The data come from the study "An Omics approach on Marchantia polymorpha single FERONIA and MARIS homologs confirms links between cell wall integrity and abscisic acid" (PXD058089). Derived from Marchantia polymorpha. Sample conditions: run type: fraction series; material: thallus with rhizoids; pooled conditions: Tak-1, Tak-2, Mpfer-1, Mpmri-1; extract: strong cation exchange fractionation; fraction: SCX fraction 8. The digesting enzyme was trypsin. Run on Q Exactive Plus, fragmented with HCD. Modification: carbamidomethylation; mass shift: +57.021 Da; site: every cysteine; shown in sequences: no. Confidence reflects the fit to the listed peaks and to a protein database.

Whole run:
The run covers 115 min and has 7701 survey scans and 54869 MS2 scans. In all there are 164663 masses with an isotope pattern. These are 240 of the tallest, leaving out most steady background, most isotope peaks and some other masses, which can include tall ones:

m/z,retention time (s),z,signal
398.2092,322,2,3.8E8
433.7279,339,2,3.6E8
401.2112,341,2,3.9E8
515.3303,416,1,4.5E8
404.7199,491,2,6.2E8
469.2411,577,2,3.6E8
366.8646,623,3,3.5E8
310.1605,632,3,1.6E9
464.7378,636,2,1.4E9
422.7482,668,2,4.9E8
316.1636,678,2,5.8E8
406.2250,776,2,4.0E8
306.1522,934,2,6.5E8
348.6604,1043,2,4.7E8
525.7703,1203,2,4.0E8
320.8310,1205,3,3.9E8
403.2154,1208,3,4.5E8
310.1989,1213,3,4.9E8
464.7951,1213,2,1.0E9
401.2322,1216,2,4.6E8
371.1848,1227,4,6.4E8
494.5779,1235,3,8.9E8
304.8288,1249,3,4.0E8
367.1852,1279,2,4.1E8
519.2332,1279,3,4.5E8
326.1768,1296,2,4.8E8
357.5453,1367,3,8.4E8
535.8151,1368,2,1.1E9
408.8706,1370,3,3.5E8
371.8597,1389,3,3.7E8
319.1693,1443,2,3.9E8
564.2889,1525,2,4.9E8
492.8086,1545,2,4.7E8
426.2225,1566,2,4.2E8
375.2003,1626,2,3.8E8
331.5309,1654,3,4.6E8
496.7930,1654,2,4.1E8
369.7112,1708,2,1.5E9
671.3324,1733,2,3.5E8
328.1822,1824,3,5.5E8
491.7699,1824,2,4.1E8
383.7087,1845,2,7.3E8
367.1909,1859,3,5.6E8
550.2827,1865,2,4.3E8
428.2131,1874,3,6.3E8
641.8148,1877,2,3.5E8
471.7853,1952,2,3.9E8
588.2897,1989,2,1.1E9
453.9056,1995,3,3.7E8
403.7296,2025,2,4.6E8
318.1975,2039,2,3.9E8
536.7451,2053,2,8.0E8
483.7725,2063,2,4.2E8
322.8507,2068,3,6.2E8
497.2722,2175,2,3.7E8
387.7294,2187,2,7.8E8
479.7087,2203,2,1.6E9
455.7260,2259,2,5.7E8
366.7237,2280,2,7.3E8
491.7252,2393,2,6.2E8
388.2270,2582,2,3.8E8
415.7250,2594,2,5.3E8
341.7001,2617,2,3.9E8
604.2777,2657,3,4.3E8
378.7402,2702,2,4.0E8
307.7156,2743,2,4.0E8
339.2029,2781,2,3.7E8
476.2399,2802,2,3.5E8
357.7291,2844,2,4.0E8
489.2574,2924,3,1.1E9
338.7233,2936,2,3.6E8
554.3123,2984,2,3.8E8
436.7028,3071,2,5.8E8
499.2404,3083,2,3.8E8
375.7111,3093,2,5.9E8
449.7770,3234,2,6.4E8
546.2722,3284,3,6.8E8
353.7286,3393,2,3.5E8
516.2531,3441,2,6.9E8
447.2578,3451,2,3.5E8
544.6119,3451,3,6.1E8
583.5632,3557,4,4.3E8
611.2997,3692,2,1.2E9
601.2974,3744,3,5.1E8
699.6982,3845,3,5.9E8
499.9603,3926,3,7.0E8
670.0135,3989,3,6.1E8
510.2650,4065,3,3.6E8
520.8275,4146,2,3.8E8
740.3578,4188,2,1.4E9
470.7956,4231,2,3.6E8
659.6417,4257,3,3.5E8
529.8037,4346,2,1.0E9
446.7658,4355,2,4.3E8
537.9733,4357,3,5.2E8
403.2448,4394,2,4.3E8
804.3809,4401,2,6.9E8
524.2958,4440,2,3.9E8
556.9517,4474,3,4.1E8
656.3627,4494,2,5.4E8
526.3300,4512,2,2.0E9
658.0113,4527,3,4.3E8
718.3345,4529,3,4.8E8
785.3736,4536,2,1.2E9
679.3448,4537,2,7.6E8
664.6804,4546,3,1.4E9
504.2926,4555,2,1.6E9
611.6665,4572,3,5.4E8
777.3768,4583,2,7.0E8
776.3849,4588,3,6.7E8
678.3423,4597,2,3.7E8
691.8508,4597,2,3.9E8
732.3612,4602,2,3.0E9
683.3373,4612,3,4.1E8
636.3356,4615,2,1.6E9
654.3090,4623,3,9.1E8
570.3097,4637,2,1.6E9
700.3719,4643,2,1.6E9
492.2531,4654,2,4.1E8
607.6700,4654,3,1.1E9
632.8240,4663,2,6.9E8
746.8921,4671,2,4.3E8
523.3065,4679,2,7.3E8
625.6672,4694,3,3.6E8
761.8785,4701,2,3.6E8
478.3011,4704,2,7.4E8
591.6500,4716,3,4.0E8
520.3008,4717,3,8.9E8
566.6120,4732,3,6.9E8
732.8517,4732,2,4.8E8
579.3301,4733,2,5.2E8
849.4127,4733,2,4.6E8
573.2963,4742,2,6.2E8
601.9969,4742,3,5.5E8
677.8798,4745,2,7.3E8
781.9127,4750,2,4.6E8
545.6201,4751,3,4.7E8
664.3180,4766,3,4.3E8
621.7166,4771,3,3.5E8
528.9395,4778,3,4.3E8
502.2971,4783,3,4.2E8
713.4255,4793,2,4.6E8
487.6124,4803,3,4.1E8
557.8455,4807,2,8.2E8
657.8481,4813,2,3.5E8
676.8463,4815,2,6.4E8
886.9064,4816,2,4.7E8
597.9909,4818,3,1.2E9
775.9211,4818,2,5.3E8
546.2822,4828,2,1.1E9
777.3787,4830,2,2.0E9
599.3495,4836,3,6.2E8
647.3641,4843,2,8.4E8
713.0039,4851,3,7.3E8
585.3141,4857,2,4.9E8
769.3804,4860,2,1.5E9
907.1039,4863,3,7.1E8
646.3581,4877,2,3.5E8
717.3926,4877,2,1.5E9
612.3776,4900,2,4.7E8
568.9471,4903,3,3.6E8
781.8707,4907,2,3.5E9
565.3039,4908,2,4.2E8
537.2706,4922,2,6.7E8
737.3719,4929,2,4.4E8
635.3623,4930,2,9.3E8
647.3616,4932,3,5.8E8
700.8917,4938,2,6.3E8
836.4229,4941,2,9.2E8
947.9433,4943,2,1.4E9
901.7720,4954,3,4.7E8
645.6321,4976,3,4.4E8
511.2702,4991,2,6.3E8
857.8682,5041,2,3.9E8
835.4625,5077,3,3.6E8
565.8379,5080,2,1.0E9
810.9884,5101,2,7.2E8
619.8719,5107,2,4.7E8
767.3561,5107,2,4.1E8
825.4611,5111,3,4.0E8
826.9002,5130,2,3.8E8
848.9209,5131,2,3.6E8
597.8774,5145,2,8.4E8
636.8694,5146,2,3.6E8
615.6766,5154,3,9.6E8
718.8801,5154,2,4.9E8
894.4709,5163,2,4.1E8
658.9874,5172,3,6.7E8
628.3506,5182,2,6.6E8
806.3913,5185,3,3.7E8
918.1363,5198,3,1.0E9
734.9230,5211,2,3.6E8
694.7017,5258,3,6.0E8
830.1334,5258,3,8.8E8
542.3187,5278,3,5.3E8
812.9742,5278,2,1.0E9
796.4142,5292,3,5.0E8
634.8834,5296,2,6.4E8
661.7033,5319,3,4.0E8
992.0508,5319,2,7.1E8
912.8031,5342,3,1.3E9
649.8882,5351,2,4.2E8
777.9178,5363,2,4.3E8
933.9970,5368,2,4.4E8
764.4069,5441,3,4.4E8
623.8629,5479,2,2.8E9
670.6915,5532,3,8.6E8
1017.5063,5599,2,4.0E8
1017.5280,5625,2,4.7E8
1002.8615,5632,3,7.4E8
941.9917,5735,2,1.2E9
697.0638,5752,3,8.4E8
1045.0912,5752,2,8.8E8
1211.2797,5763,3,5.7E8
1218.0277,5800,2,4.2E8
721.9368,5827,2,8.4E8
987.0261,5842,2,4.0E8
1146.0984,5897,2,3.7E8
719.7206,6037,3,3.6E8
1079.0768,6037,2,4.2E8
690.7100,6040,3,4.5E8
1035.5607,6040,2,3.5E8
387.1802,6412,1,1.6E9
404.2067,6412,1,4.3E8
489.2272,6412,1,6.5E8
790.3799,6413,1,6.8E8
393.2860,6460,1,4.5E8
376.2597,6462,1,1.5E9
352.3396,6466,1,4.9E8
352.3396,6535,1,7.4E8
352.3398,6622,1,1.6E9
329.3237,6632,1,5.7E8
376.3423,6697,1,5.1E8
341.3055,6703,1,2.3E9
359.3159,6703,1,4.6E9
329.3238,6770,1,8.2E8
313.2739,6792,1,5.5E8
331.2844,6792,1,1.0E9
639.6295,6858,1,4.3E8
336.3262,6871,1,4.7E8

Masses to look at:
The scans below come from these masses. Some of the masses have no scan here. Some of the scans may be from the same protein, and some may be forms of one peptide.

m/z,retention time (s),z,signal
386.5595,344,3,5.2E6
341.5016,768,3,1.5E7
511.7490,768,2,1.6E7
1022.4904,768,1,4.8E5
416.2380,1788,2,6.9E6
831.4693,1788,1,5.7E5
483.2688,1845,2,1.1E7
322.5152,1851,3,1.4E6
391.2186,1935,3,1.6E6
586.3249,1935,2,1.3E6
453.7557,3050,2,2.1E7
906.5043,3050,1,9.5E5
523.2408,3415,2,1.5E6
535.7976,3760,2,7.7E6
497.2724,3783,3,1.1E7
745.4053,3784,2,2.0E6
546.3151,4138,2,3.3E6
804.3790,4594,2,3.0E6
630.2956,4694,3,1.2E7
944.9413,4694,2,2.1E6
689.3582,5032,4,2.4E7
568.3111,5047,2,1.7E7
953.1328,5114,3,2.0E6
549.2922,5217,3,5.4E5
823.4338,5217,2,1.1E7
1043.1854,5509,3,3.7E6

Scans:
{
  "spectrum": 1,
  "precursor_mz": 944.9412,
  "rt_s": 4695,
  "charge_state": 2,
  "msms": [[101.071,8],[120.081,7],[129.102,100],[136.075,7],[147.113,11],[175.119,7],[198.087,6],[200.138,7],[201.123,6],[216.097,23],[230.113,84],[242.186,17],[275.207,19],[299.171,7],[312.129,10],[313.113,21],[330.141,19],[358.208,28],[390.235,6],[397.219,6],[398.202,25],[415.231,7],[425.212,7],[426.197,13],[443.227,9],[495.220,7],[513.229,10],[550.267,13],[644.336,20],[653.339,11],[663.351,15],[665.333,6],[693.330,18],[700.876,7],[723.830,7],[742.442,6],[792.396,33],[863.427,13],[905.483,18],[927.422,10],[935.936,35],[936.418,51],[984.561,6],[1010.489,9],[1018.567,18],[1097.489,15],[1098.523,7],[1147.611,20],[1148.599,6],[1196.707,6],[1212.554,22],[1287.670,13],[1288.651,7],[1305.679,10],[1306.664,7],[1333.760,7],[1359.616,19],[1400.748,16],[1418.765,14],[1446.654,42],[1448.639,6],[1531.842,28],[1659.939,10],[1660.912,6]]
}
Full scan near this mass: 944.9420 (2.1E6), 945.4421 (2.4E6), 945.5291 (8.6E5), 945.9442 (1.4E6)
Peptide call: QSNISFDSFAELCDKK
Certainty: 0.99
Source protein: AMP-dependent synthetase/ligase domain-containing protein (Mp_1g26180, A0AAF6AUF4)
Ion assignments:
- a1, 101.071
- imm. F, 120.081
- y1-H2O, 129.102
- y1, 147.113
- b2-H2O, 198.087
- int. IS, 201.123
- b2, 216.097
- y2, 275.207
- b3-H2O, 312.129
- b3-NH3, 313.113
- b3, 330.141
- y3, 390.235
- a4, 415.231
- b4-H2O, 425.212
- b4-NH3, 426.197
- b4, 443.227
- b5-NH3, 513.229
- y4, 550.267
- y5, 663.351
- y12++, 723.830
- y6, 792.396
- y7, 863.427
- precursor-H2O++, 935.936
- precursor-NH3++, 936.418
- y8, 1010.489
- b10, 1097.489
- y10, 1212.554
- y11, 1359.616
- y12, 1446.654

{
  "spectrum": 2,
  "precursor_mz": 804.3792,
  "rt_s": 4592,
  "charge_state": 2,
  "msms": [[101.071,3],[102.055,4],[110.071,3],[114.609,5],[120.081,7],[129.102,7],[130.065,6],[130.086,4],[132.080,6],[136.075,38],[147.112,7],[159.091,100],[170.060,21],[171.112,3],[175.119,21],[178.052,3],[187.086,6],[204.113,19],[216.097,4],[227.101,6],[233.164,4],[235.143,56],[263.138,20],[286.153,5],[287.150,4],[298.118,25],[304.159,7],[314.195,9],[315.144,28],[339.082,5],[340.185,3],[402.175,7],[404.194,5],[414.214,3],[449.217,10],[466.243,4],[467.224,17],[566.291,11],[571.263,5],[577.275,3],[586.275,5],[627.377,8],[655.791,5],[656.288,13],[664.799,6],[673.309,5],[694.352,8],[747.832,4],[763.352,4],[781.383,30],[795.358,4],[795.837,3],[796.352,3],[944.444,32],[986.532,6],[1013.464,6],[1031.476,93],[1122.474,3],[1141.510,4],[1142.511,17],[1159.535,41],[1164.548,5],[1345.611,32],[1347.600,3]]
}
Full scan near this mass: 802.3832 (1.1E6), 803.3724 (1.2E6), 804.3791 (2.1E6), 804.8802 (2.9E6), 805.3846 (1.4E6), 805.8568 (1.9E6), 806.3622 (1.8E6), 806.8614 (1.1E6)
Peptide call: YVWQSYSQVYER
Certainty: 0.99
Source protein: AMP-dependent synthetase/ligase domain-containing protein (Mp_1g26180, A0AAF6AUF4)
Ion assignments:
- imm. Q, 101.071
- imm. E, 102.055
- imm. Y, 136.075
- imm. W, 159.091
- y1, 175.119
- int. QS, 216.097
- a2, 235.143
- b2, 263.138
- y2-H2O, 286.153
- int. WQ-CO, 287.150
- y2, 304.159
- int. WQ, 315.144
- int. WQS, 402.175
- int. VWQ, 414.214
- b3, 449.217
- y3, 467.224
- y4, 566.291
- y9-H2O++, 571.263
- b4, 577.275
- y10-NH3++, 664.799
- y10++, 673.309
- y5, 694.352
- y6, 781.383
- y7, 944.444
- y8-H2O, 1013.464
- y8, 1031.476
- y9-NH3, 1142.511
- y9, 1159.535
- y10, 1345.611

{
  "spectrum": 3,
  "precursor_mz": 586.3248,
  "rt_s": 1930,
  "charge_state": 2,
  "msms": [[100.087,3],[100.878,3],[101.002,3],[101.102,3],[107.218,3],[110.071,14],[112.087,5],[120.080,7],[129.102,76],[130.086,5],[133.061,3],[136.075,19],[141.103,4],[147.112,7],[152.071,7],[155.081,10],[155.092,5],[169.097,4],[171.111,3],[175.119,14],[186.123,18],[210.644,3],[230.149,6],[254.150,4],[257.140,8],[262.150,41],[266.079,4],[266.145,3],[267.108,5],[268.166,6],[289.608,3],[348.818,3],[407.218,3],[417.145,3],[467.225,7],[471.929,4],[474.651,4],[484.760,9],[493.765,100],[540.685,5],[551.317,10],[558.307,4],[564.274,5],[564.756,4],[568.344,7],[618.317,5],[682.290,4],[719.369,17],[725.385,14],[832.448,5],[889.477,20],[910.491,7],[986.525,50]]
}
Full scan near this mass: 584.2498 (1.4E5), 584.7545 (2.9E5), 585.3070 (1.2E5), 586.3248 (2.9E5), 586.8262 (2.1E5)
Peptide call: GKPGLTQLDSR
Certainty: 0.99
Source protein: Pullulanase (AXG93_1130s1110, A0A176VFY2)
Ion assignments:
- imm. R-NH3, 112.087
- int. PG, 155.081
- b2-NH3, 169.097
- int. GL, 171.111
- y1, 175.119
- b2, 186.123
- y2, 262.150
- b3-NH3, 266.145
- int. PGL, 268.166
- y9-H2O++, 484.760
- y9++, 493.765
- y5, 618.317
- y6, 719.369
- y7, 832.448
- y8, 889.477
- b9, 910.491
- y9, 986.525

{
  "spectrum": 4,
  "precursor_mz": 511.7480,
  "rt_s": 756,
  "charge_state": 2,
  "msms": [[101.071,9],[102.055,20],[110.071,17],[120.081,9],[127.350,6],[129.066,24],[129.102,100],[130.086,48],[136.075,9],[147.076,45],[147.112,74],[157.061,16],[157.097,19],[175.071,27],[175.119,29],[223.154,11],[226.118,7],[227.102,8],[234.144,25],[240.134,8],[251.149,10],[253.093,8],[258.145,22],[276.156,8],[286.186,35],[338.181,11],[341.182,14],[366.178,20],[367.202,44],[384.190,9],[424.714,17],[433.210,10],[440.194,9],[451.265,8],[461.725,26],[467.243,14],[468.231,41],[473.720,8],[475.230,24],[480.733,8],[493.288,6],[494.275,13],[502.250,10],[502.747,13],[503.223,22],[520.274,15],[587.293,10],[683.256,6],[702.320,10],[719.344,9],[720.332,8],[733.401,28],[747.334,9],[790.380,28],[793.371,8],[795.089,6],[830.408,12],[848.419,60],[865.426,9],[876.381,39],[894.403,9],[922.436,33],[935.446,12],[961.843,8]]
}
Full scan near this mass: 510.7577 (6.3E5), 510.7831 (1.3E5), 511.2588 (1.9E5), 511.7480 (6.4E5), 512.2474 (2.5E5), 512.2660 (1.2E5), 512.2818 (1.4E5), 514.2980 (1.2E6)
Peptide call: SSDGRPFEK
Certainty: 0.99
Source protein: AMP-dependent synthetase/ligase domain-containing protein (Mp_1g26180, A0AAF6AUF4)
Ion assignments:
- imm. E, 102.055
- imm. F, 120.081
- y1-H2O, 129.102
- y1-NH3, 130.086
- a2, 147.076
- y1, 147.112
- b2-H2O, 157.061
- b2, 175.071
- y2-H2O, 258.145
- y2, 276.156
- y6++, 367.202
- y7++, 424.714
- y8++, 468.231
- precursor-H2O++, 502.747
- b5, 503.223
- y4, 520.274
- a7, 719.344
- y6, 733.401
- b7, 747.334
- y7-H2O, 830.408
- y7, 848.419
- b8, 876.381
- y8, 935.446

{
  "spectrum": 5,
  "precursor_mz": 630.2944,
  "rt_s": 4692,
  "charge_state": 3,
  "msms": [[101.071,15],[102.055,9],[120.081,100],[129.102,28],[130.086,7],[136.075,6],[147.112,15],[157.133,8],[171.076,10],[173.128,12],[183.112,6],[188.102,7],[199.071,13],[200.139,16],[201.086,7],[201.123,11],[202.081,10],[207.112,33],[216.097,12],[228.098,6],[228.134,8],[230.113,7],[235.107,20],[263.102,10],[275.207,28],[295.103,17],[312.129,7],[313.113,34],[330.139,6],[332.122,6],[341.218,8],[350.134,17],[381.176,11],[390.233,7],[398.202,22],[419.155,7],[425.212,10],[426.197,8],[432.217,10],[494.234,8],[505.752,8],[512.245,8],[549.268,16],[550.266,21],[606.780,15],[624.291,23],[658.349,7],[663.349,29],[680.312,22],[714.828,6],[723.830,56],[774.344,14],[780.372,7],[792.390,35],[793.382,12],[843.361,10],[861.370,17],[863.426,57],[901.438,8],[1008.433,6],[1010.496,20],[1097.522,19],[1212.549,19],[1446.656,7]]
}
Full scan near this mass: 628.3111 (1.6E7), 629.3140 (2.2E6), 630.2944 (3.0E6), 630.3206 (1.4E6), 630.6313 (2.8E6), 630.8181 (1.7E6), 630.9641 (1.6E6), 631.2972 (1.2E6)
Same neutral mass as scan 1, at another charge and at about the same time. Recurring here: scan 1's y4, y5, y6, y7, y8, y10, y12 and y12++.
Peptide call: QSNISFDSFAELCDKK
Certainty: 0.99
Source protein: AMP-dependent synthetase/ligase domain-containing protein (Mp_1g26180, A0AAF6AUF4)
Ion assignments:
- a1, 101.071
- imm. E, 102.055
- imm. F, 120.081
- y1-H2O, 129.102
- y1-NH3, 130.086
- y1, 147.112
- int. IS-CO, 173.128
- int. IS-H2O, 183.112
- a2, 188.102
- b2-NH3, 199.071
- int. NI-CO, 200.139
- int. AE, 201.086
- int. IS, 201.123
- int. SN, 202.081
- int. SF-CO, 207.112
- b2, 216.097
- int. NI, 228.134
- int. SF, 235.107
- int. FD, 263.102
- y2, 275.207
- b3-H2O, 312.129
- b3-NH3, 313.113
- b3, 330.139
- int. SFD-H2O, 332.122
- int. SFD, 350.134
- y3, 390.233
- b4-H2O, 425.212
- b4-NH3, 426.197
- y7++, 432.217
- y8++, 505.752
- b5-H2O, 512.245
- y9++, 549.268
- y4, 550.266
- y10++, 606.780
- precursor-H2O+++, 624.291
- y5, 663.349
- y11++, 680.312
- y12-H2O++, 714.828
- y12++, 723.830
- b7-H2O, 774.344
- y13++, 780.372
- y6, 792.390
- b8-H2O, 861.370
- y7, 863.426
- b9-H2O, 1008.433
- y8, 1010.496
- y9, 1097.522
- y10, 1212.549
- y12, 1446.656

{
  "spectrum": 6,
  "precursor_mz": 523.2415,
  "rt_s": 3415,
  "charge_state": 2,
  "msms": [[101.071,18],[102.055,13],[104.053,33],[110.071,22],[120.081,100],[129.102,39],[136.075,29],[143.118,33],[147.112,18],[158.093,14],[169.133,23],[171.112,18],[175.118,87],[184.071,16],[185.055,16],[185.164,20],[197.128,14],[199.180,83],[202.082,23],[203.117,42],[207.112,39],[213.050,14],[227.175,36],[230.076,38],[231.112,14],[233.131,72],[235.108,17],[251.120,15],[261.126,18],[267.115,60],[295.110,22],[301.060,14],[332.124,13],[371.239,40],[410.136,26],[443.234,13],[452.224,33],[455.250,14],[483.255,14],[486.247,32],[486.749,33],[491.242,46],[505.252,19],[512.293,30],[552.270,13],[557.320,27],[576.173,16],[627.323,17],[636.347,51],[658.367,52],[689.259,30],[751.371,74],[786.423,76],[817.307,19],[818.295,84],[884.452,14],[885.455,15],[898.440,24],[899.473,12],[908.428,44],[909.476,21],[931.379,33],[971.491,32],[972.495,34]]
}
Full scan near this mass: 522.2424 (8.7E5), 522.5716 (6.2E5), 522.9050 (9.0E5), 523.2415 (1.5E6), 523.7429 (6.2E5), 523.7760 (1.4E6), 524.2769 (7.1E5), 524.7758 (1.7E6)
Peptide call: M(+15.99)FDLAYNR
Certainty: 0.75
Source protein: AMP-dependent synthetase/ligase domain-containing protein (Mp_1g26180, A0AAF6AUF4), if the peptide is right
Ion assignments:
- imm. M, 104.053
- imm. F, 120.081
- imm. Y, 136.075
- y1-NH3, 158.093
- y1, 175.118
- b2-CH4SO, 231.112
- a2, 267.115
- b2, 295.110
- b3, 410.136
- y3, 452.224
- precursor-CH4SO++, 491.242
- y4-H2O, 505.252
- y5, 636.347
- y6, 751.371
- y7, 898.440

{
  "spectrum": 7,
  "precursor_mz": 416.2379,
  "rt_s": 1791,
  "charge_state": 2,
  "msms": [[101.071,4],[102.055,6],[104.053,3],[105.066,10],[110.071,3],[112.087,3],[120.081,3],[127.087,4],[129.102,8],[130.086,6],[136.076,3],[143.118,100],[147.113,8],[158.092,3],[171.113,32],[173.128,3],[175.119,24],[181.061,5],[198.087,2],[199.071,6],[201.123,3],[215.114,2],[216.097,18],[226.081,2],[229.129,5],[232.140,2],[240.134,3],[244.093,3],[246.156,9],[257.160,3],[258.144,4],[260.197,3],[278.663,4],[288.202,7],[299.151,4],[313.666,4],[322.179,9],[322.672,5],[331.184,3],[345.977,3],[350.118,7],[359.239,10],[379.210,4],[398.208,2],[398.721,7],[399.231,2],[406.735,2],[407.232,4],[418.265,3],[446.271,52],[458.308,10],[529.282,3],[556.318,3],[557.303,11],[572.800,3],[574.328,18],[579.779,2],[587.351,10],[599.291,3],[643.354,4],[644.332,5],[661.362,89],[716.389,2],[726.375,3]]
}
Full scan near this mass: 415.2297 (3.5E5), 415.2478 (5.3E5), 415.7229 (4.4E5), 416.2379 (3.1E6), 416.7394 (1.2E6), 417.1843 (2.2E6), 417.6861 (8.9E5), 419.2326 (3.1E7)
Peptide call: GLSQSLAR
Certainty: 0.99
Source protein: Short-chain dehydrogenase/reductase SDR (AXG93_4542s1380, A0A176W0M7)
Ion assignments:
- imm. Q, 101.071
- imm. R-NH3, 112.087
- a2, 143.118
- y1-NH3, 158.092
- b2, 171.113
- int. LS-CO, 173.128
- y1, 175.119
- int. SQ-H2O, 198.087
- int. LS, 201.123
- int. SQ, 216.097
- y2-NH3, 229.129
- b3-H2O, 240.134
- y2, 246.156
- b3, 258.144
- y5-H2O++, 278.663
- y6-H2O++, 322.179
- y6-NH3++, 322.672
- y6++, 331.184
- y3, 359.239
- y7-NH3++, 379.210
- precursor-H2O++, 407.232
- y4, 446.271
- y5-H2O, 556.318
- y5-NH3, 557.303
- y5, 574.328
- y6-H2O, 643.354
- y6-NH3, 644.332
- y6, 661.362

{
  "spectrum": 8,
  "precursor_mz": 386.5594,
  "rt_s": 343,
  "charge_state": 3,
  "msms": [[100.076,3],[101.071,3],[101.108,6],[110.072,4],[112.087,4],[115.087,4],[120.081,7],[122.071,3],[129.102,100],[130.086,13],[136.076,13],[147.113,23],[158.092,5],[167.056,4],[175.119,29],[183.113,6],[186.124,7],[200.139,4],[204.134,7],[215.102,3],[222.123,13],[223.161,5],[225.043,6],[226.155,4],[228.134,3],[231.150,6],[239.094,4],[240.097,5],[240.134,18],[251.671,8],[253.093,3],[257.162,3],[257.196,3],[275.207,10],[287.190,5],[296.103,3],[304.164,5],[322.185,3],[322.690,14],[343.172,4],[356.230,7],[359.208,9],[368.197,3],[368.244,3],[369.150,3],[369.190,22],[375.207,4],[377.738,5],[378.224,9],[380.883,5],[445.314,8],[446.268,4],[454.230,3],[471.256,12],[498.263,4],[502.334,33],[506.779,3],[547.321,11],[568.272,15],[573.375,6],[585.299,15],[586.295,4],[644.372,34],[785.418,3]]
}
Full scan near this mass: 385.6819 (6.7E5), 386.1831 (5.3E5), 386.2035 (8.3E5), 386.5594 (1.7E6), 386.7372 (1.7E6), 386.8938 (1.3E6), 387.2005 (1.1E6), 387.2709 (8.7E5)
Peptide call: KQVDNAGGLKK
Certainty: 0.99
Source protein: AMP-dependent synthetase/ligase domain-containing protein (Mp_1g26180, A0AAF6AUF4)
Ion assignments:
- imm. Q, 101.071
- a1, 101.108
- b2-H2O++, 120.081
- y1-H2O, 129.102
- y1-NH3, 130.086
- y1, 147.113
- y4++, 223.161
- int. GGL, 228.134
- b2-NH3, 240.134
- y5++, 251.671
- b2, 257.162
- y2-H2O, 257.196
- y2, 275.207
- y6++, 287.190
- b3, 356.230
- precursor-NH3+++, 380.883
- y4, 445.314
- b4-NH3, 454.230
- b4, 471.256
- y5, 502.334
- y10-NH3++, 506.779
- b5-NH3, 568.272
- y6, 573.375
- b5, 585.299
- y8-NH3, 785.418

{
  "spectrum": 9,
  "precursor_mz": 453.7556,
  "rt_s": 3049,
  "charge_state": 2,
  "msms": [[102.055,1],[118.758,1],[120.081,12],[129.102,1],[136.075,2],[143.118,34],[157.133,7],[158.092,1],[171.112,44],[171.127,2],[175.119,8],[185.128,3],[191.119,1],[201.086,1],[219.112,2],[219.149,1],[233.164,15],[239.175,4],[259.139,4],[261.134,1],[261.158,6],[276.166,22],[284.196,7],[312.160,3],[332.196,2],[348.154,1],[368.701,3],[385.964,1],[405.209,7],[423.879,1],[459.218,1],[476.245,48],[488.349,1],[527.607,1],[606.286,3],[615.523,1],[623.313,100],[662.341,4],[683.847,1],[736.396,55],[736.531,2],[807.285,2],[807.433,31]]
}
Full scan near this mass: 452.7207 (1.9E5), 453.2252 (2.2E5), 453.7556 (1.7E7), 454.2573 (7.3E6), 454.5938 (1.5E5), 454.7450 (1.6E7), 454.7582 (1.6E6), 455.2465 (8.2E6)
Peptide call: VAIFAETR
Certainty: 0.99
Source protein: AMP-dependent synthetase/ligase domain-containing protein (Mp_1g26180, A0AAF6AUF4)
Ion assignments:
- imm. E, 102.055
- imm. F, 120.081
- a2, 143.118
- int. AI-CO, 157.133
- y1-NH3, 158.092
- b2, 171.112
- y1, 175.119
- int. AI, 185.128
- int. FA-CO, 191.119
- int. AE, 201.086
- int. FA, 219.112
- int. IF-CO, 233.164
- y2-NH3, 259.139
- int. IF, 261.158
- y2, 276.166
- b3, 284.196
- y5++, 312.160
- int. AIF, 332.196
- int. FAE, 348.154
- y6++, 368.701
- y3, 405.209
- y4-NH3, 459.218
- y4, 476.245
- y5-NH3, 606.286
- y5, 623.313
- y6, 736.396
- y7, 807.433

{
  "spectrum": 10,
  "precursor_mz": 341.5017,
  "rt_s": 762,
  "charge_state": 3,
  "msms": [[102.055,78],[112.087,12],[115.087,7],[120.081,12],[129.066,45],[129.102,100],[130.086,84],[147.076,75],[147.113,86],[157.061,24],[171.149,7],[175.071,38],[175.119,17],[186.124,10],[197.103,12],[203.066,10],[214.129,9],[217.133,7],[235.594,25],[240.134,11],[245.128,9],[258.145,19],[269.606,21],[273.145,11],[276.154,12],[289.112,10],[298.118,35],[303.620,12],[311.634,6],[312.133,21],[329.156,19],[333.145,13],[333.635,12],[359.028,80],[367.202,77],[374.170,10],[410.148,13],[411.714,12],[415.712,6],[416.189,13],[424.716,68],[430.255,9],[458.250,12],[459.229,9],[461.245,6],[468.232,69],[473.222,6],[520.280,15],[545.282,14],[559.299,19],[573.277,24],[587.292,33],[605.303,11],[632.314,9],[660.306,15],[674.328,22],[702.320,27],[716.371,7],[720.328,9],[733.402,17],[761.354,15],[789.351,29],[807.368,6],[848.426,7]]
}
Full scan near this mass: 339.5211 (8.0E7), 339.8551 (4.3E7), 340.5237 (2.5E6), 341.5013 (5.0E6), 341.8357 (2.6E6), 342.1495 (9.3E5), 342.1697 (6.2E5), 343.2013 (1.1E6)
Same neutral mass as scan 4, in a different charge state and at about the same time. Recurring here: that scan's y1, y2, y4, y6, y6++, y7, y7++ and y8++.
Peptide call: SSDGRPFEK
Certainty: 0.99
Source protein: AMP-dependent synthetase/ligase domain-containing protein (Mp_1g26180, A0AAF6AUF4)
Ion assignments:
- imm. E, 102.055
- imm. R-NH3, 112.087
- imm. F, 120.081
- y1-H2O, 129.102
- y1-NH3, 130.086
- a2, 147.076
- y1, 147.113
- b2-H2O, 157.061
- b2, 175.071
- int. SD, 203.066
- int. GR, 214.129
- int. PF-CO, 217.133
- int. PF, 245.128
- y2-H2O, 258.145
- y2, 276.154
- int. DGR, 329.156
- y6++, 367.202
- b7++, 374.170
- y7-H2O++, 415.712
- int. SDGR, 416.189
- y7++, 424.716
- int. GRPF, 458.250
- y8-H2O++, 459.229
- y8++, 468.232
- y4, 520.280
- y6-NH3, 716.371
- y6, 733.402
- y7, 848.426

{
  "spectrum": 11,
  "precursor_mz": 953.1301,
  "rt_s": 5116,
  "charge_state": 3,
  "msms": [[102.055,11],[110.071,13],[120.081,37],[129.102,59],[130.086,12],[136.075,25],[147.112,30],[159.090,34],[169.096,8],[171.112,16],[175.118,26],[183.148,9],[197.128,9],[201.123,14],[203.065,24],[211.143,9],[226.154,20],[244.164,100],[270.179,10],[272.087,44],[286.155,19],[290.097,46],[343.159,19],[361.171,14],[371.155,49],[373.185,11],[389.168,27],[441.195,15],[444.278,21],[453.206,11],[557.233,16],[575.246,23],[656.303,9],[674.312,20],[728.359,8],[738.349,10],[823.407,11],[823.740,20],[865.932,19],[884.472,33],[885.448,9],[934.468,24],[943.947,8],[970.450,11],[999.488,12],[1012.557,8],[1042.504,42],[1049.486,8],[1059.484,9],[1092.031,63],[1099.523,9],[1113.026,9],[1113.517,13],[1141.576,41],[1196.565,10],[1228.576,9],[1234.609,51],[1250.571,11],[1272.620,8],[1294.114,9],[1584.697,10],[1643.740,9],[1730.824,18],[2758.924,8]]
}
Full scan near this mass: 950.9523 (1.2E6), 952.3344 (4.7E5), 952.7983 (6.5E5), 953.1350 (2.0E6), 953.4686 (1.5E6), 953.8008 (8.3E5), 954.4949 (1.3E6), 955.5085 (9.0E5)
Peptide call: SDSVWVVSEHPDVFMEKPDLDSIPK at M+1
Certainty: 0.99
Source protein: Pullulanase (AXG93_1130s1110, A0A176VFY2)
Ion assignments:
- imm. E, 102.055
- imm. H, 110.071
- imm. F, 120.081
- y1-H2O, 129.102
- y1-NH3, 130.086
- y1, 147.112
- imm. W, 159.090
- int. IP-CO, 183.148
- int. SI, 201.123
- b2, 203.065
- int. IP, 211.143
- y2-H2O, 226.154
- y2, 244.164
- b3-H2O, 272.087
- int. VW, 286.155
- b3, 290.097
- a4, 361.171
- b4-H2O, 371.155
- int. SVW, 373.185
- b4, 389.168
- int. PDLD, 441.195
- y4, 444.278
- int. VSEH, 453.206
- b5-H2O, 557.233
- b5, 575.246
- b6-H2O, 656.303
- b6, 674.312
- y15++, 865.932
- y8, 884.472
- y16++, 934.468
- y9, 1012.557
- y18++, 1042.504
- y19++, 1092.031
- y20++, 1141.576
- y21++, 1234.609
- b22++, 1250.571

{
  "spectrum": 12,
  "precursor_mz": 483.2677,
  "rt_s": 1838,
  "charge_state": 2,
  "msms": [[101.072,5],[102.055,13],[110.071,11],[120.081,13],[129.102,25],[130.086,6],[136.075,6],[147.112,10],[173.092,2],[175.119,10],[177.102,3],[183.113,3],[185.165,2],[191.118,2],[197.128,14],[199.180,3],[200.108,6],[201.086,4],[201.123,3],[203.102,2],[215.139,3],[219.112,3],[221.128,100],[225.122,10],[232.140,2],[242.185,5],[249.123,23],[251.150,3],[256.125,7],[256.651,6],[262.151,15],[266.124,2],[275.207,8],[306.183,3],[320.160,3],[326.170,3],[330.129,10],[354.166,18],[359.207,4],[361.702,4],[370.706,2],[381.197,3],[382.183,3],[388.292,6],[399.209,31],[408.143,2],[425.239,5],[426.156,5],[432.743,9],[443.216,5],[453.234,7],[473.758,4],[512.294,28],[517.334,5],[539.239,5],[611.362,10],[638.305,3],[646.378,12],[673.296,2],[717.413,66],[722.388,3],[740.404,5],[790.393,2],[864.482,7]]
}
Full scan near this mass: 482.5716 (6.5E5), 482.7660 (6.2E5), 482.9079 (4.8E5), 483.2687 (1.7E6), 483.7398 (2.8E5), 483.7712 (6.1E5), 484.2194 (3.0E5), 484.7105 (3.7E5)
Peptide call: TFAEELKK
Certainty: 0.99
Source protein: AMP-dependent synthetase/ligase domain-containing protein (Mp_1g26180, A0AAF6AUF4)
Ion assignments:
- imm. E, 102.055
- imm. F, 120.081
- y1-H2O, 129.102
- y1-NH3, 130.086
- y1, 147.112
- int. AE-CO, 173.092
- int. FA-CO, 191.118
- int. AE, 201.086
- int. FA, 219.112
- a2, 221.128
- int. LK, 242.185
- b2, 249.123
- y2, 275.207
- b3, 320.160
- int. AEE, 330.129
- y6++, 359.207
- y3, 388.292
- y7++, 432.743
- int. AEEL, 443.216
- y4, 517.334
- y5, 646.378
- y6, 717.413
- y7, 864.482

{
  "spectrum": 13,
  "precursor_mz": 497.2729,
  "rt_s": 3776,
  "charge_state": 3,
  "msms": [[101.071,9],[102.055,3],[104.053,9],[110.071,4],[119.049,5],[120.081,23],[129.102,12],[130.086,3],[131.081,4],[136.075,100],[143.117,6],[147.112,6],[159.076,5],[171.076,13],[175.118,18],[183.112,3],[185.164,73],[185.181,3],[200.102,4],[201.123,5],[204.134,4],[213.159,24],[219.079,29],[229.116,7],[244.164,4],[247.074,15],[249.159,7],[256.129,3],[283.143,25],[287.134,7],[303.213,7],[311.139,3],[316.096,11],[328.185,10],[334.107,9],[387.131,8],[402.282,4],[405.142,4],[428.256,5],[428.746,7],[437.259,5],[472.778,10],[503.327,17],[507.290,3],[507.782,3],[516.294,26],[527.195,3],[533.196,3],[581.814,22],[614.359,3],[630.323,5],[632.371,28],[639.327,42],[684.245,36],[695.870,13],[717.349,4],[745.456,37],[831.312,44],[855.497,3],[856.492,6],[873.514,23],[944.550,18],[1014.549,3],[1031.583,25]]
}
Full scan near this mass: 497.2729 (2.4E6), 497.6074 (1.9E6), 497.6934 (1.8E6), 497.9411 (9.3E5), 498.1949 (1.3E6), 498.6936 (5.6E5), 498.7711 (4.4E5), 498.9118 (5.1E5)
Peptide call: VLDMSAQLETVKR
Certainty: 0.99
Source protein: AMP-dependent synthetase/ligase domain-containing protein (Mp_1g26180, A0AAF6AUF4)
Ion assignments:
- imm. Q, 101.071
- imm. E, 102.055
- imm. M, 104.053
- int. SA-CO, 131.081
- int. SA, 159.076
- y1, 175.118
- int. TV-H2O, 183.112
- a2, 185.164
- int. AQ, 200.102
- int. TV, 201.123
- b2, 213.159
- int. MS, 219.079
- int. LD, 229.116
- int. DM, 247.074
- int. SAQ, 287.134
- y2, 303.213
- int. DMS-H2O, 316.096
- b3, 328.185
- int. DMS, 334.107
- y3, 402.282
- int. DMSA, 405.142
- y7-H2O++, 428.256
- y7-NH3++, 428.746
- y7++, 437.259
- y8++, 472.778
- y4, 503.327
- y9-H2O++, 507.290
- y9-NH3++, 507.782
- y9++, 516.294
- y10++, 581.814
- y5-H2O, 614.359
- y11-H2O++, 630.323
- y5, 632.371
- y11++, 639.327
- y12++, 695.870
- y6, 745.456
- y7-H2O, 855.497
- y7-NH3, 856.492
- y7, 873.514
- y8, 944.550
- y9-NH3, 1014.549
- y9, 1031.583

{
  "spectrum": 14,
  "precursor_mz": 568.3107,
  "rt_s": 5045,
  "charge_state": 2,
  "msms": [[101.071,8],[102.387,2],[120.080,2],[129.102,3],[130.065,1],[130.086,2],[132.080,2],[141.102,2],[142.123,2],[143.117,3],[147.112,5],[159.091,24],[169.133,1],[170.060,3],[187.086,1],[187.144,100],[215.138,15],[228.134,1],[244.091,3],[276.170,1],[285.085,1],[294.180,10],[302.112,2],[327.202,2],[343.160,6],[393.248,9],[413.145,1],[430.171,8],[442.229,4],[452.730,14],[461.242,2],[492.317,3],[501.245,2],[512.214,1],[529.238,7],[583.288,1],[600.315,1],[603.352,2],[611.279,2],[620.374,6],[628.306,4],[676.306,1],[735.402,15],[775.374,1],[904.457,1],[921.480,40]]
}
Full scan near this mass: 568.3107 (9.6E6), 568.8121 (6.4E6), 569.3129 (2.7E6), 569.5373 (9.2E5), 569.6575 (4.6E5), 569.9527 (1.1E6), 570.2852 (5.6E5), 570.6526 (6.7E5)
Peptide call: TLWDQVVFK
Certainty: 0.99
Source protein: AMP-dependent synthetase/ligase domain-containing protein (Mp_1g26180, A0AAF6AUF4)
Ion assignments:
- imm. Q, 101.071
- imm. F, 120.080
- y1-H2O, 129.102
- y1-NH3, 130.086
- y1, 147.112
- imm. W, 159.091
- a2, 187.144
- b2, 215.138
- int. QV, 228.134
- int. DQ, 244.091
- y2-H2O, 276.170
- y2, 294.180
- int. WD, 302.112
- int. QVV, 327.202
- int. DQV, 343.160
- y3, 393.248
- int. WDQ, 430.171
- int. DQVV, 442.229
- y7-NH3++, 452.730
- y7++, 461.242
- y4, 492.317
- int. WDQV, 529.238
- y5-NH3, 603.352
- y5, 620.374
- y6, 735.402
- y7-NH3, 904.457
- y7, 921.480

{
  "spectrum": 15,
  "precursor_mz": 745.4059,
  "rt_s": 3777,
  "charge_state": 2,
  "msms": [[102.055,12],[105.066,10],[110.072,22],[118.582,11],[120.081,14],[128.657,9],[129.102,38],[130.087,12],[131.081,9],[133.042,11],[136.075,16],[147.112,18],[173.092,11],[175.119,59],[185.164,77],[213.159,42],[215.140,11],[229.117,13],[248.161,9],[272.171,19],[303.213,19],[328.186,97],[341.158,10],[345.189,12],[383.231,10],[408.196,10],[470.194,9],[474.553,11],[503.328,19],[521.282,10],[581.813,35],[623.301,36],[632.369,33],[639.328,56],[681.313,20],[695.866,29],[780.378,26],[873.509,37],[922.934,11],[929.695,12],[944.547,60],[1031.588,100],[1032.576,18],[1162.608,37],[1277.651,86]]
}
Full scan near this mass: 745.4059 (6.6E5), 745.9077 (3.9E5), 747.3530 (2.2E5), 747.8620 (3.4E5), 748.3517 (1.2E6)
Same neutral mass as scan 13, in a different charge state and at about the same time. Shared peaks include scan 13's y4, y5, y7, y8, y9, y10++, y11++ and y12++.
Peptide call: VLDMSAQLETVKR
Certainty: 0.99
Source protein: AMP-dependent synthetase/ligase domain-containing protein (Mp_1g26180, A0AAF6AUF4)
Ion assignments:
- imm. E, 102.055
- y1, 175.119
- a2, 185.164
- b2, 213.159
- int. LD, 229.117
- y2, 303.213
- b3, 328.186
- y4, 503.328
- y10++, 581.813
- y5, 632.369
- y11++, 639.328
- y12++, 695.866
- y7, 873.509
- y8, 944.547
- y9, 1031.588
- y10, 1162.608
- y11, 1277.651

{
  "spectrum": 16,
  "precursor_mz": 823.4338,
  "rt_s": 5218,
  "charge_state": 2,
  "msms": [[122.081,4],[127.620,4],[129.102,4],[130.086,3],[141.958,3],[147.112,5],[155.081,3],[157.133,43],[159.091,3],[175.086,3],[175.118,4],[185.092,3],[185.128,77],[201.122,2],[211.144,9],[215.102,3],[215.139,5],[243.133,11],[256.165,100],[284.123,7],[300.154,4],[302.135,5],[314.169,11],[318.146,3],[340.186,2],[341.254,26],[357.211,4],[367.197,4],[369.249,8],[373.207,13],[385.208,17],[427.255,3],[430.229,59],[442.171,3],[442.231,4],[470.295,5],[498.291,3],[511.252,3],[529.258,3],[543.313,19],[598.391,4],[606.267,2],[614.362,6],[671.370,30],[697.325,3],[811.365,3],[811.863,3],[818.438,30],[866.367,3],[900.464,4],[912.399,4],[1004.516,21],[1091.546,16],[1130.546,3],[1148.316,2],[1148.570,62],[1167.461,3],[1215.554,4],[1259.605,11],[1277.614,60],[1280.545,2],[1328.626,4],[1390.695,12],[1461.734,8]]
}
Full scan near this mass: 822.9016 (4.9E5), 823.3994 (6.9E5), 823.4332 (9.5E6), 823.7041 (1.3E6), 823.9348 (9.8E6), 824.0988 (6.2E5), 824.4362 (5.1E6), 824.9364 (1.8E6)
Peptide call: LAAIEGSWFGAIGPEK
Certainty: 0.99
Source protein: AMP-dependent synthetase/ligase domain-containing protein (Mp_1g26180, A0AAF6AUF4)
Ion assignments:
- y1-H2O, 129.102
- y1-NH3, 130.086
- y1, 147.112
- int. GP, 155.081
- a2, 157.133
- imm. W, 159.091
- b2, 185.128
- int. IE-CO, 215.139
- int. IE, 243.133
- b3, 256.165
- int. GPE, 284.123
- int. IEG, 300.154
- int. AIE, 314.169
- a4, 341.254
- b4, 369.249
- y3, 373.207
- int. AAIE, 385.208
- y4, 430.229
- a5, 470.295
- b5, 498.291
- y5, 543.313
- y7, 671.370
- y8, 818.438
- y9, 1004.516
- y10, 1091.546
- y11, 1148.570
- y12-H2O, 1259.605
- y12, 1277.614
- y13, 1390.695
- y14, 1461.734

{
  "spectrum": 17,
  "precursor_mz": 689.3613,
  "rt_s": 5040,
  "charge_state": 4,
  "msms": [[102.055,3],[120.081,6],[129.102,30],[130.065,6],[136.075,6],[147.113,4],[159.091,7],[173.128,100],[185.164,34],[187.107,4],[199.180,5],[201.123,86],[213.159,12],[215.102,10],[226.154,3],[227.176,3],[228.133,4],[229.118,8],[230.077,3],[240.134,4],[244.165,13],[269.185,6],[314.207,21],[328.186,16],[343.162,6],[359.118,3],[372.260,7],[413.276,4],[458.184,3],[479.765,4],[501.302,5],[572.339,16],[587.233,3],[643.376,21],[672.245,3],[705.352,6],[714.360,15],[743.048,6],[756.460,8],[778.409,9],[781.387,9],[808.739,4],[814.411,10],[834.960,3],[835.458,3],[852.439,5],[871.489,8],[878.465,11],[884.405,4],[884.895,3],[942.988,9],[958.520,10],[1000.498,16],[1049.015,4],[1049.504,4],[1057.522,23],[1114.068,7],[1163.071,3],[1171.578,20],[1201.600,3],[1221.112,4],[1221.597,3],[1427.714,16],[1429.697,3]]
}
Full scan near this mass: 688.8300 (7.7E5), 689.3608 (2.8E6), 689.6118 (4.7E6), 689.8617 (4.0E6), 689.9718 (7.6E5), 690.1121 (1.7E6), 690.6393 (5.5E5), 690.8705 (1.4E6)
Peptide call: SLIVDLNDESLKPEGWSDLAAEKPK
Certainty: 0.99
Source protein: Pullulanase (AXG93_1130s1110, A0A176VFY2)
Ion assignments:
- imm. E, 102.055
- y1-H2O, 129.102
- y1, 147.113
- imm. W, 159.091
- a2, 173.128
- int. IV-CO, 185.164
- int. VD-CO, 187.107
- int. LI-CO, 199.180
- b2, 201.123
- int. IV, 213.159
- int. VD, 215.102
- y2-H2O, 226.154
- int. LI, 227.176
- int. LN, 228.133
- int. DL, 229.118
- int. ND, 230.077
- y2, 244.165
- b3, 314.207
- int. IVD, 328.186
- int. DLN, 343.162
- int. NDE, 359.118
- y3, 372.260
- b4, 413.276
- y9++, 479.765
- y4, 501.302
- y5, 572.339
- y6, 643.376
- y19+++, 705.352
- y13++, 714.360
- y20+++, 743.048
- y7, 756.460
- y14++, 778.409
- y21+++, 781.387
- y22+++, 814.411
- b8-H2O, 852.439
- y8, 871.489
- y16++, 878.465
- y17++, 942.988
- y9, 958.520
- y18++, 1000.498
- y19-NH3++, 1049.015
- y19++, 1057.522
- y20++, 1114.068
- y21-NH3++, 1163.071
- y21++, 1171.578
- y22++, 1221.112
- y13, 1427.714

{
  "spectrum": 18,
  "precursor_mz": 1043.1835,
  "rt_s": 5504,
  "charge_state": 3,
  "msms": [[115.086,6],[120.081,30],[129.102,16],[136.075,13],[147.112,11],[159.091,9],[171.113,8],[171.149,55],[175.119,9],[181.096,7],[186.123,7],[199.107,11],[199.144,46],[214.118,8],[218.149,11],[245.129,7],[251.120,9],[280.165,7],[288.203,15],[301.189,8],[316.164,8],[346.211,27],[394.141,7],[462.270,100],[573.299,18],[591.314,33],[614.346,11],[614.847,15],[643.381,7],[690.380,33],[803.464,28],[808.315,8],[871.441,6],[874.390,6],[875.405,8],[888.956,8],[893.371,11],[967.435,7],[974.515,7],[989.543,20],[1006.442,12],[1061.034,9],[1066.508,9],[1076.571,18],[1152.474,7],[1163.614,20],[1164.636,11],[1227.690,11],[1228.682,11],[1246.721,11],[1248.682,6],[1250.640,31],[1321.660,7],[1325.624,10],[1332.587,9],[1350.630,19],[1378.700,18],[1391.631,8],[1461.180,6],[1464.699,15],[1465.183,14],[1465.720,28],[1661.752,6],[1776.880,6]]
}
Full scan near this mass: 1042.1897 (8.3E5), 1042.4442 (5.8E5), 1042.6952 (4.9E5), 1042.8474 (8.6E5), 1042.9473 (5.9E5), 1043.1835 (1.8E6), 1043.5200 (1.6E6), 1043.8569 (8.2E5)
Peptide call: VVFMDDDAIKSEPTLSGASSSWIVEPFAK at M+1
Certainty: 0.99
Source protein: AMP-dependent synthetase/ligase domain-containing protein (Mp_1g26180, A0AAF6AUF4)
Ion assignments:
- imm. F, 120.081
- y1-H2O, 129.102
- y1, 147.112
- imm. W, 159.091
- int. PT-CO, 171.113
- a2, 171.149
- int. PT-H2O, 181.096
- int. PT, 199.107
- b2, 199.144
- y2, 218.149
- int. PF, 245.129
- int. PFA, 316.164
- b3, 346.211
- int. FMD, 394.141
- y4, 462.270
- y5-H2O, 573.299
- y5, 591.314
- y6, 690.380
- y7, 803.464
- y17++, 888.956
- b8, 893.371
- y8, 989.543
- b9, 1006.442
- y20++, 1061.034
- y9, 1076.571
- y10, 1163.614
- y11, 1250.640
- y12, 1321.660
- y25++, 1325.624
- b12-H2O, 1332.587
- b12, 1350.630
- y13, 1378.700
- y27++, 1464.699
- y14, 1465.720

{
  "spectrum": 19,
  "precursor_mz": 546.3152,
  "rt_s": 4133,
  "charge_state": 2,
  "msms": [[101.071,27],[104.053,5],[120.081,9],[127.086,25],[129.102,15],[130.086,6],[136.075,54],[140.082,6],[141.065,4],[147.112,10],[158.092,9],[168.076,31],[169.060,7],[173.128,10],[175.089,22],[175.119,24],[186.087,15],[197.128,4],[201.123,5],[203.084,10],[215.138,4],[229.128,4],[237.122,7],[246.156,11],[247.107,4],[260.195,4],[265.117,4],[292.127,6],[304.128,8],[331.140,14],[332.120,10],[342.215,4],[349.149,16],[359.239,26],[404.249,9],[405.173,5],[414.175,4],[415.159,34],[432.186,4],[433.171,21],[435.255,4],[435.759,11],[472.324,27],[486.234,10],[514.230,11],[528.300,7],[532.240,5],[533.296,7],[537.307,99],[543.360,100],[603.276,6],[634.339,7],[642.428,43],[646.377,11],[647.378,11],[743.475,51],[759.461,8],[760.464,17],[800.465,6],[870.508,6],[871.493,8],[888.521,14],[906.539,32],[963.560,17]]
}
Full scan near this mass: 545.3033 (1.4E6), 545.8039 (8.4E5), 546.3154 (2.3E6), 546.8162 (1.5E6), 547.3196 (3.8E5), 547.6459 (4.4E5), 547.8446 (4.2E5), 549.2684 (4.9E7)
Peptide call: QGYTVAILAR
Certainty: 0.99
Source protein: Short-chain dehydrogenase/reductase SDR (AXG93_4542s1380, A0A176W0M7)
Ion assignments:
- a1, 101.071
- imm. Y, 136.075
- a2, 158.092
- b2-H2O, 168.076
- b2-NH3, 169.060
- int. TV-CO, 173.128
- y1, 175.119
- b2, 186.087
- int. TV, 201.123
- y2-NH3, 229.128
- int. YT-CO, 237.122
- y2, 246.156
- int. YT-H2O, 247.107
- int. YT, 265.117
- b3-H2O, 331.140
- b3-NH3, 332.120
- y3-NH3, 342.215
- b3, 349.149
- y3, 359.239
- b4-H2O, 432.186
- b4-NH3, 433.171
- y4, 472.324
- b5-NH3, 532.240
- precursor-H2O++, 537.307
- y5, 543.360
- b6-NH3, 603.276
- y6, 642.428
- y7, 743.475
- y8-H2O, 888.521
- y8, 906.539
- y9, 963.560

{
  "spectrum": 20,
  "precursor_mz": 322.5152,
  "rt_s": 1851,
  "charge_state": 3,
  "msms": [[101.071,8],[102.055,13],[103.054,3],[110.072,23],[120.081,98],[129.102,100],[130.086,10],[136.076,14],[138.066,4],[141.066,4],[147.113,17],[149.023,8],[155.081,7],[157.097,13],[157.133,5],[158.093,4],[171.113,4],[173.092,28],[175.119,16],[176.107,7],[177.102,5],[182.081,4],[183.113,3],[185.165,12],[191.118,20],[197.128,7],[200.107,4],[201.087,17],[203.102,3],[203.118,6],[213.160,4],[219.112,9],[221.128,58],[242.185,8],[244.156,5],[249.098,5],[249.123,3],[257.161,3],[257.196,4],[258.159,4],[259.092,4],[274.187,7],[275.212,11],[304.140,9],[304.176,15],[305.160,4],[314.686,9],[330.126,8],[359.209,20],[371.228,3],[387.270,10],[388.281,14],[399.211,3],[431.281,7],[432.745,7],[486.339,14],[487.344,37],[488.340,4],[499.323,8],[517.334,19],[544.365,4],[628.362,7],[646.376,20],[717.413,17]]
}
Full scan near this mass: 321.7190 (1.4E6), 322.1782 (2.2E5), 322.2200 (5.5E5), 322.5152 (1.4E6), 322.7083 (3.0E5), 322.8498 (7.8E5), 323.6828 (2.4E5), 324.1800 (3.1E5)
The same neutral mass as scan 12, at another charge and at about the same time. Recurring here: that scan's b2, y1, y4, y5, y6, y6++ and y7++.
Peptide call: TFAEELKK
Certainty: 0.99
Source protein: AMP-dependent synthetase/ligase domain-containing protein (Mp_1g26180, A0AAF6AUF4)
Ion assignments:
- imm. E, 102.055
- imm. F, 120.081
- y1-H2O, 129.102
- y1-NH3, 130.086
- y1, 147.113
- a2, 221.128
- b2, 249.123
- y2-H2O, 257.196
- y5-H2O++, 314.686
- int. AEE, 330.126
- y6++, 359.209
- int. ELK, 371.228
- y7++, 432.745
- y4-H2O, 499.323
- y4, 517.334
- y5-H2O, 628.362
- y5, 646.376
- y6, 717.413

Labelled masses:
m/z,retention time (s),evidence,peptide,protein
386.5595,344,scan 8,KQVDNAGGLKK,AMP-dependent synthetase/ligase domain-containing protein (A0AAF6AUF4)
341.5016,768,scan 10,SSDGRPFEK,AMP-dependent synthetase/ligase domain-containing protein (A0AAF6AUF4)
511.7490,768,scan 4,SSDGRPFEK,AMP-dependent synthetase/ligase domain-containing protein (A0AAF6AUF4)
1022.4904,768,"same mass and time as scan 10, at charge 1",SSDGRPFEK,AMP-dependent synthetase/ligase domain-containing protein (A0AAF6AUF4)
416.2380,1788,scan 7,GLSQSLAR,Short-chain dehydrogenase/reductase SDR (A0A176W0M7)
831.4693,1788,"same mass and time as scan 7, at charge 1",GLSQSLAR,Short-chain dehydrogenase/reductase SDR (A0A176W0M7)
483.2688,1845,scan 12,TFAEELKK,AMP-dependent synthetase/ligase domain-containing protein (A0AAF6AUF4)
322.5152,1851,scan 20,TFAEELKK,AMP-dependent synthetase/ligase domain-containing protein (A0AAF6AUF4)
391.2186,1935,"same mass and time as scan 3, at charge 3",GKPGLTQLDSR,Pullulanase (A0A176VFY2)
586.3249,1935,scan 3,GKPGLTQLDSR,Pullulanase (A0A176VFY2)
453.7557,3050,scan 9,VAIFAETR,AMP-dependent synthetase/ligase domain-containing protein (A0AAF6AUF4)
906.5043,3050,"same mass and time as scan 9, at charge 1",VAIFAETR,AMP-dependent synthetase/ligase domain-containing protein (A0AAF6AUF4)
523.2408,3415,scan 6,M(+15.99)FDLAYNR (uncertain),"AMP-dependent synthetase/ligase domain-containing protein (A0AAF6AUF4), if the peptide is right"
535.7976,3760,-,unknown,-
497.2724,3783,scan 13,VLDMSAQLETVKR,AMP-dependent synthetase/ligase domain-containing protein (A0AAF6AUF4)
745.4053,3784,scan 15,VLDMSAQLETVKR,AMP-dependent synthetase/ligase domain-containing protein (A0AAF6AUF4)
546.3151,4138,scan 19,QGYTVAILAR,Short-chain dehydrogenase/reductase SDR (A0A176W0M7)
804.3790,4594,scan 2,YVWQSYSQVYER,AMP-dependent synthetase/ligase domain-containing protein (A0AAF6AUF4)
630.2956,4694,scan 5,QSNISFDSFAELCDKK,AMP-dependent synthetase/ligase domain-containing protein (A0AAF6AUF4)
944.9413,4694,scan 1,QSNISFDSFAELCDKK,AMP-dependent synthetase/ligase domain-containing protein (A0AAF6AUF4)
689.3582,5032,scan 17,SLIVDLNDESLKPEGWSDLAAEKPK,Pullulanase (A0A176VFY2)
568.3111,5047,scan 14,TLWDQVVFK,AMP-dependent synthetase/ligase domain-containing protein (A0AAF6AUF4)
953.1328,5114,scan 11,SDSVWVVSEHPDVFMEKPDLDSIPK at M+1,Pullulanase (A0A176VFY2)
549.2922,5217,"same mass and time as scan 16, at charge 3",LAAIEGSWFGAIGPEK,AMP-dependent synthetase/ligase domain-containing protein (A0AAF6AUF4)
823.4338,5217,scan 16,LAAIEGSWFGAIGPEK,AMP-dependent synthetase/ligase domain-containing protein (A0AAF6AUF4)
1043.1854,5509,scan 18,VVFMDDDAIKSEPTLSGASSSWIVEPFAK at M+1,AMP-dependent synthetase/ligase domain-containing protein (A0AAF6AUF4)

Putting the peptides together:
- Scans 1, 2, 4, 5, 8, 9, 10, 12, 13, 14, 15, 16, 18 and 20: 10 peptides of AMP-dependent synthetase/ligase domain-containing protein (Mp_1g26180, A0AAF6AUF4). These scans cover residues 128-136, 142-153, 172-179, 230-271, 406-416, 427-451, 654-669 and 725-732 of its 735 residues. Scan 6 may belong here too.
- Scans 3, 11 and 17: 3 peptides of Pullulanase (AXG93_1130s1110, A0A176VFY2). These scans cover residues 333-357, 632-656 and 1216-1226 of its 1293 residues.
- Scans 7 and 19: 2 peptides of Short-chain dehydrogenase/reductase SDR (AXG93_4542s1380, A0A176W0M7). These scans cover residues 26-35 and 206-213 of its 282 residues.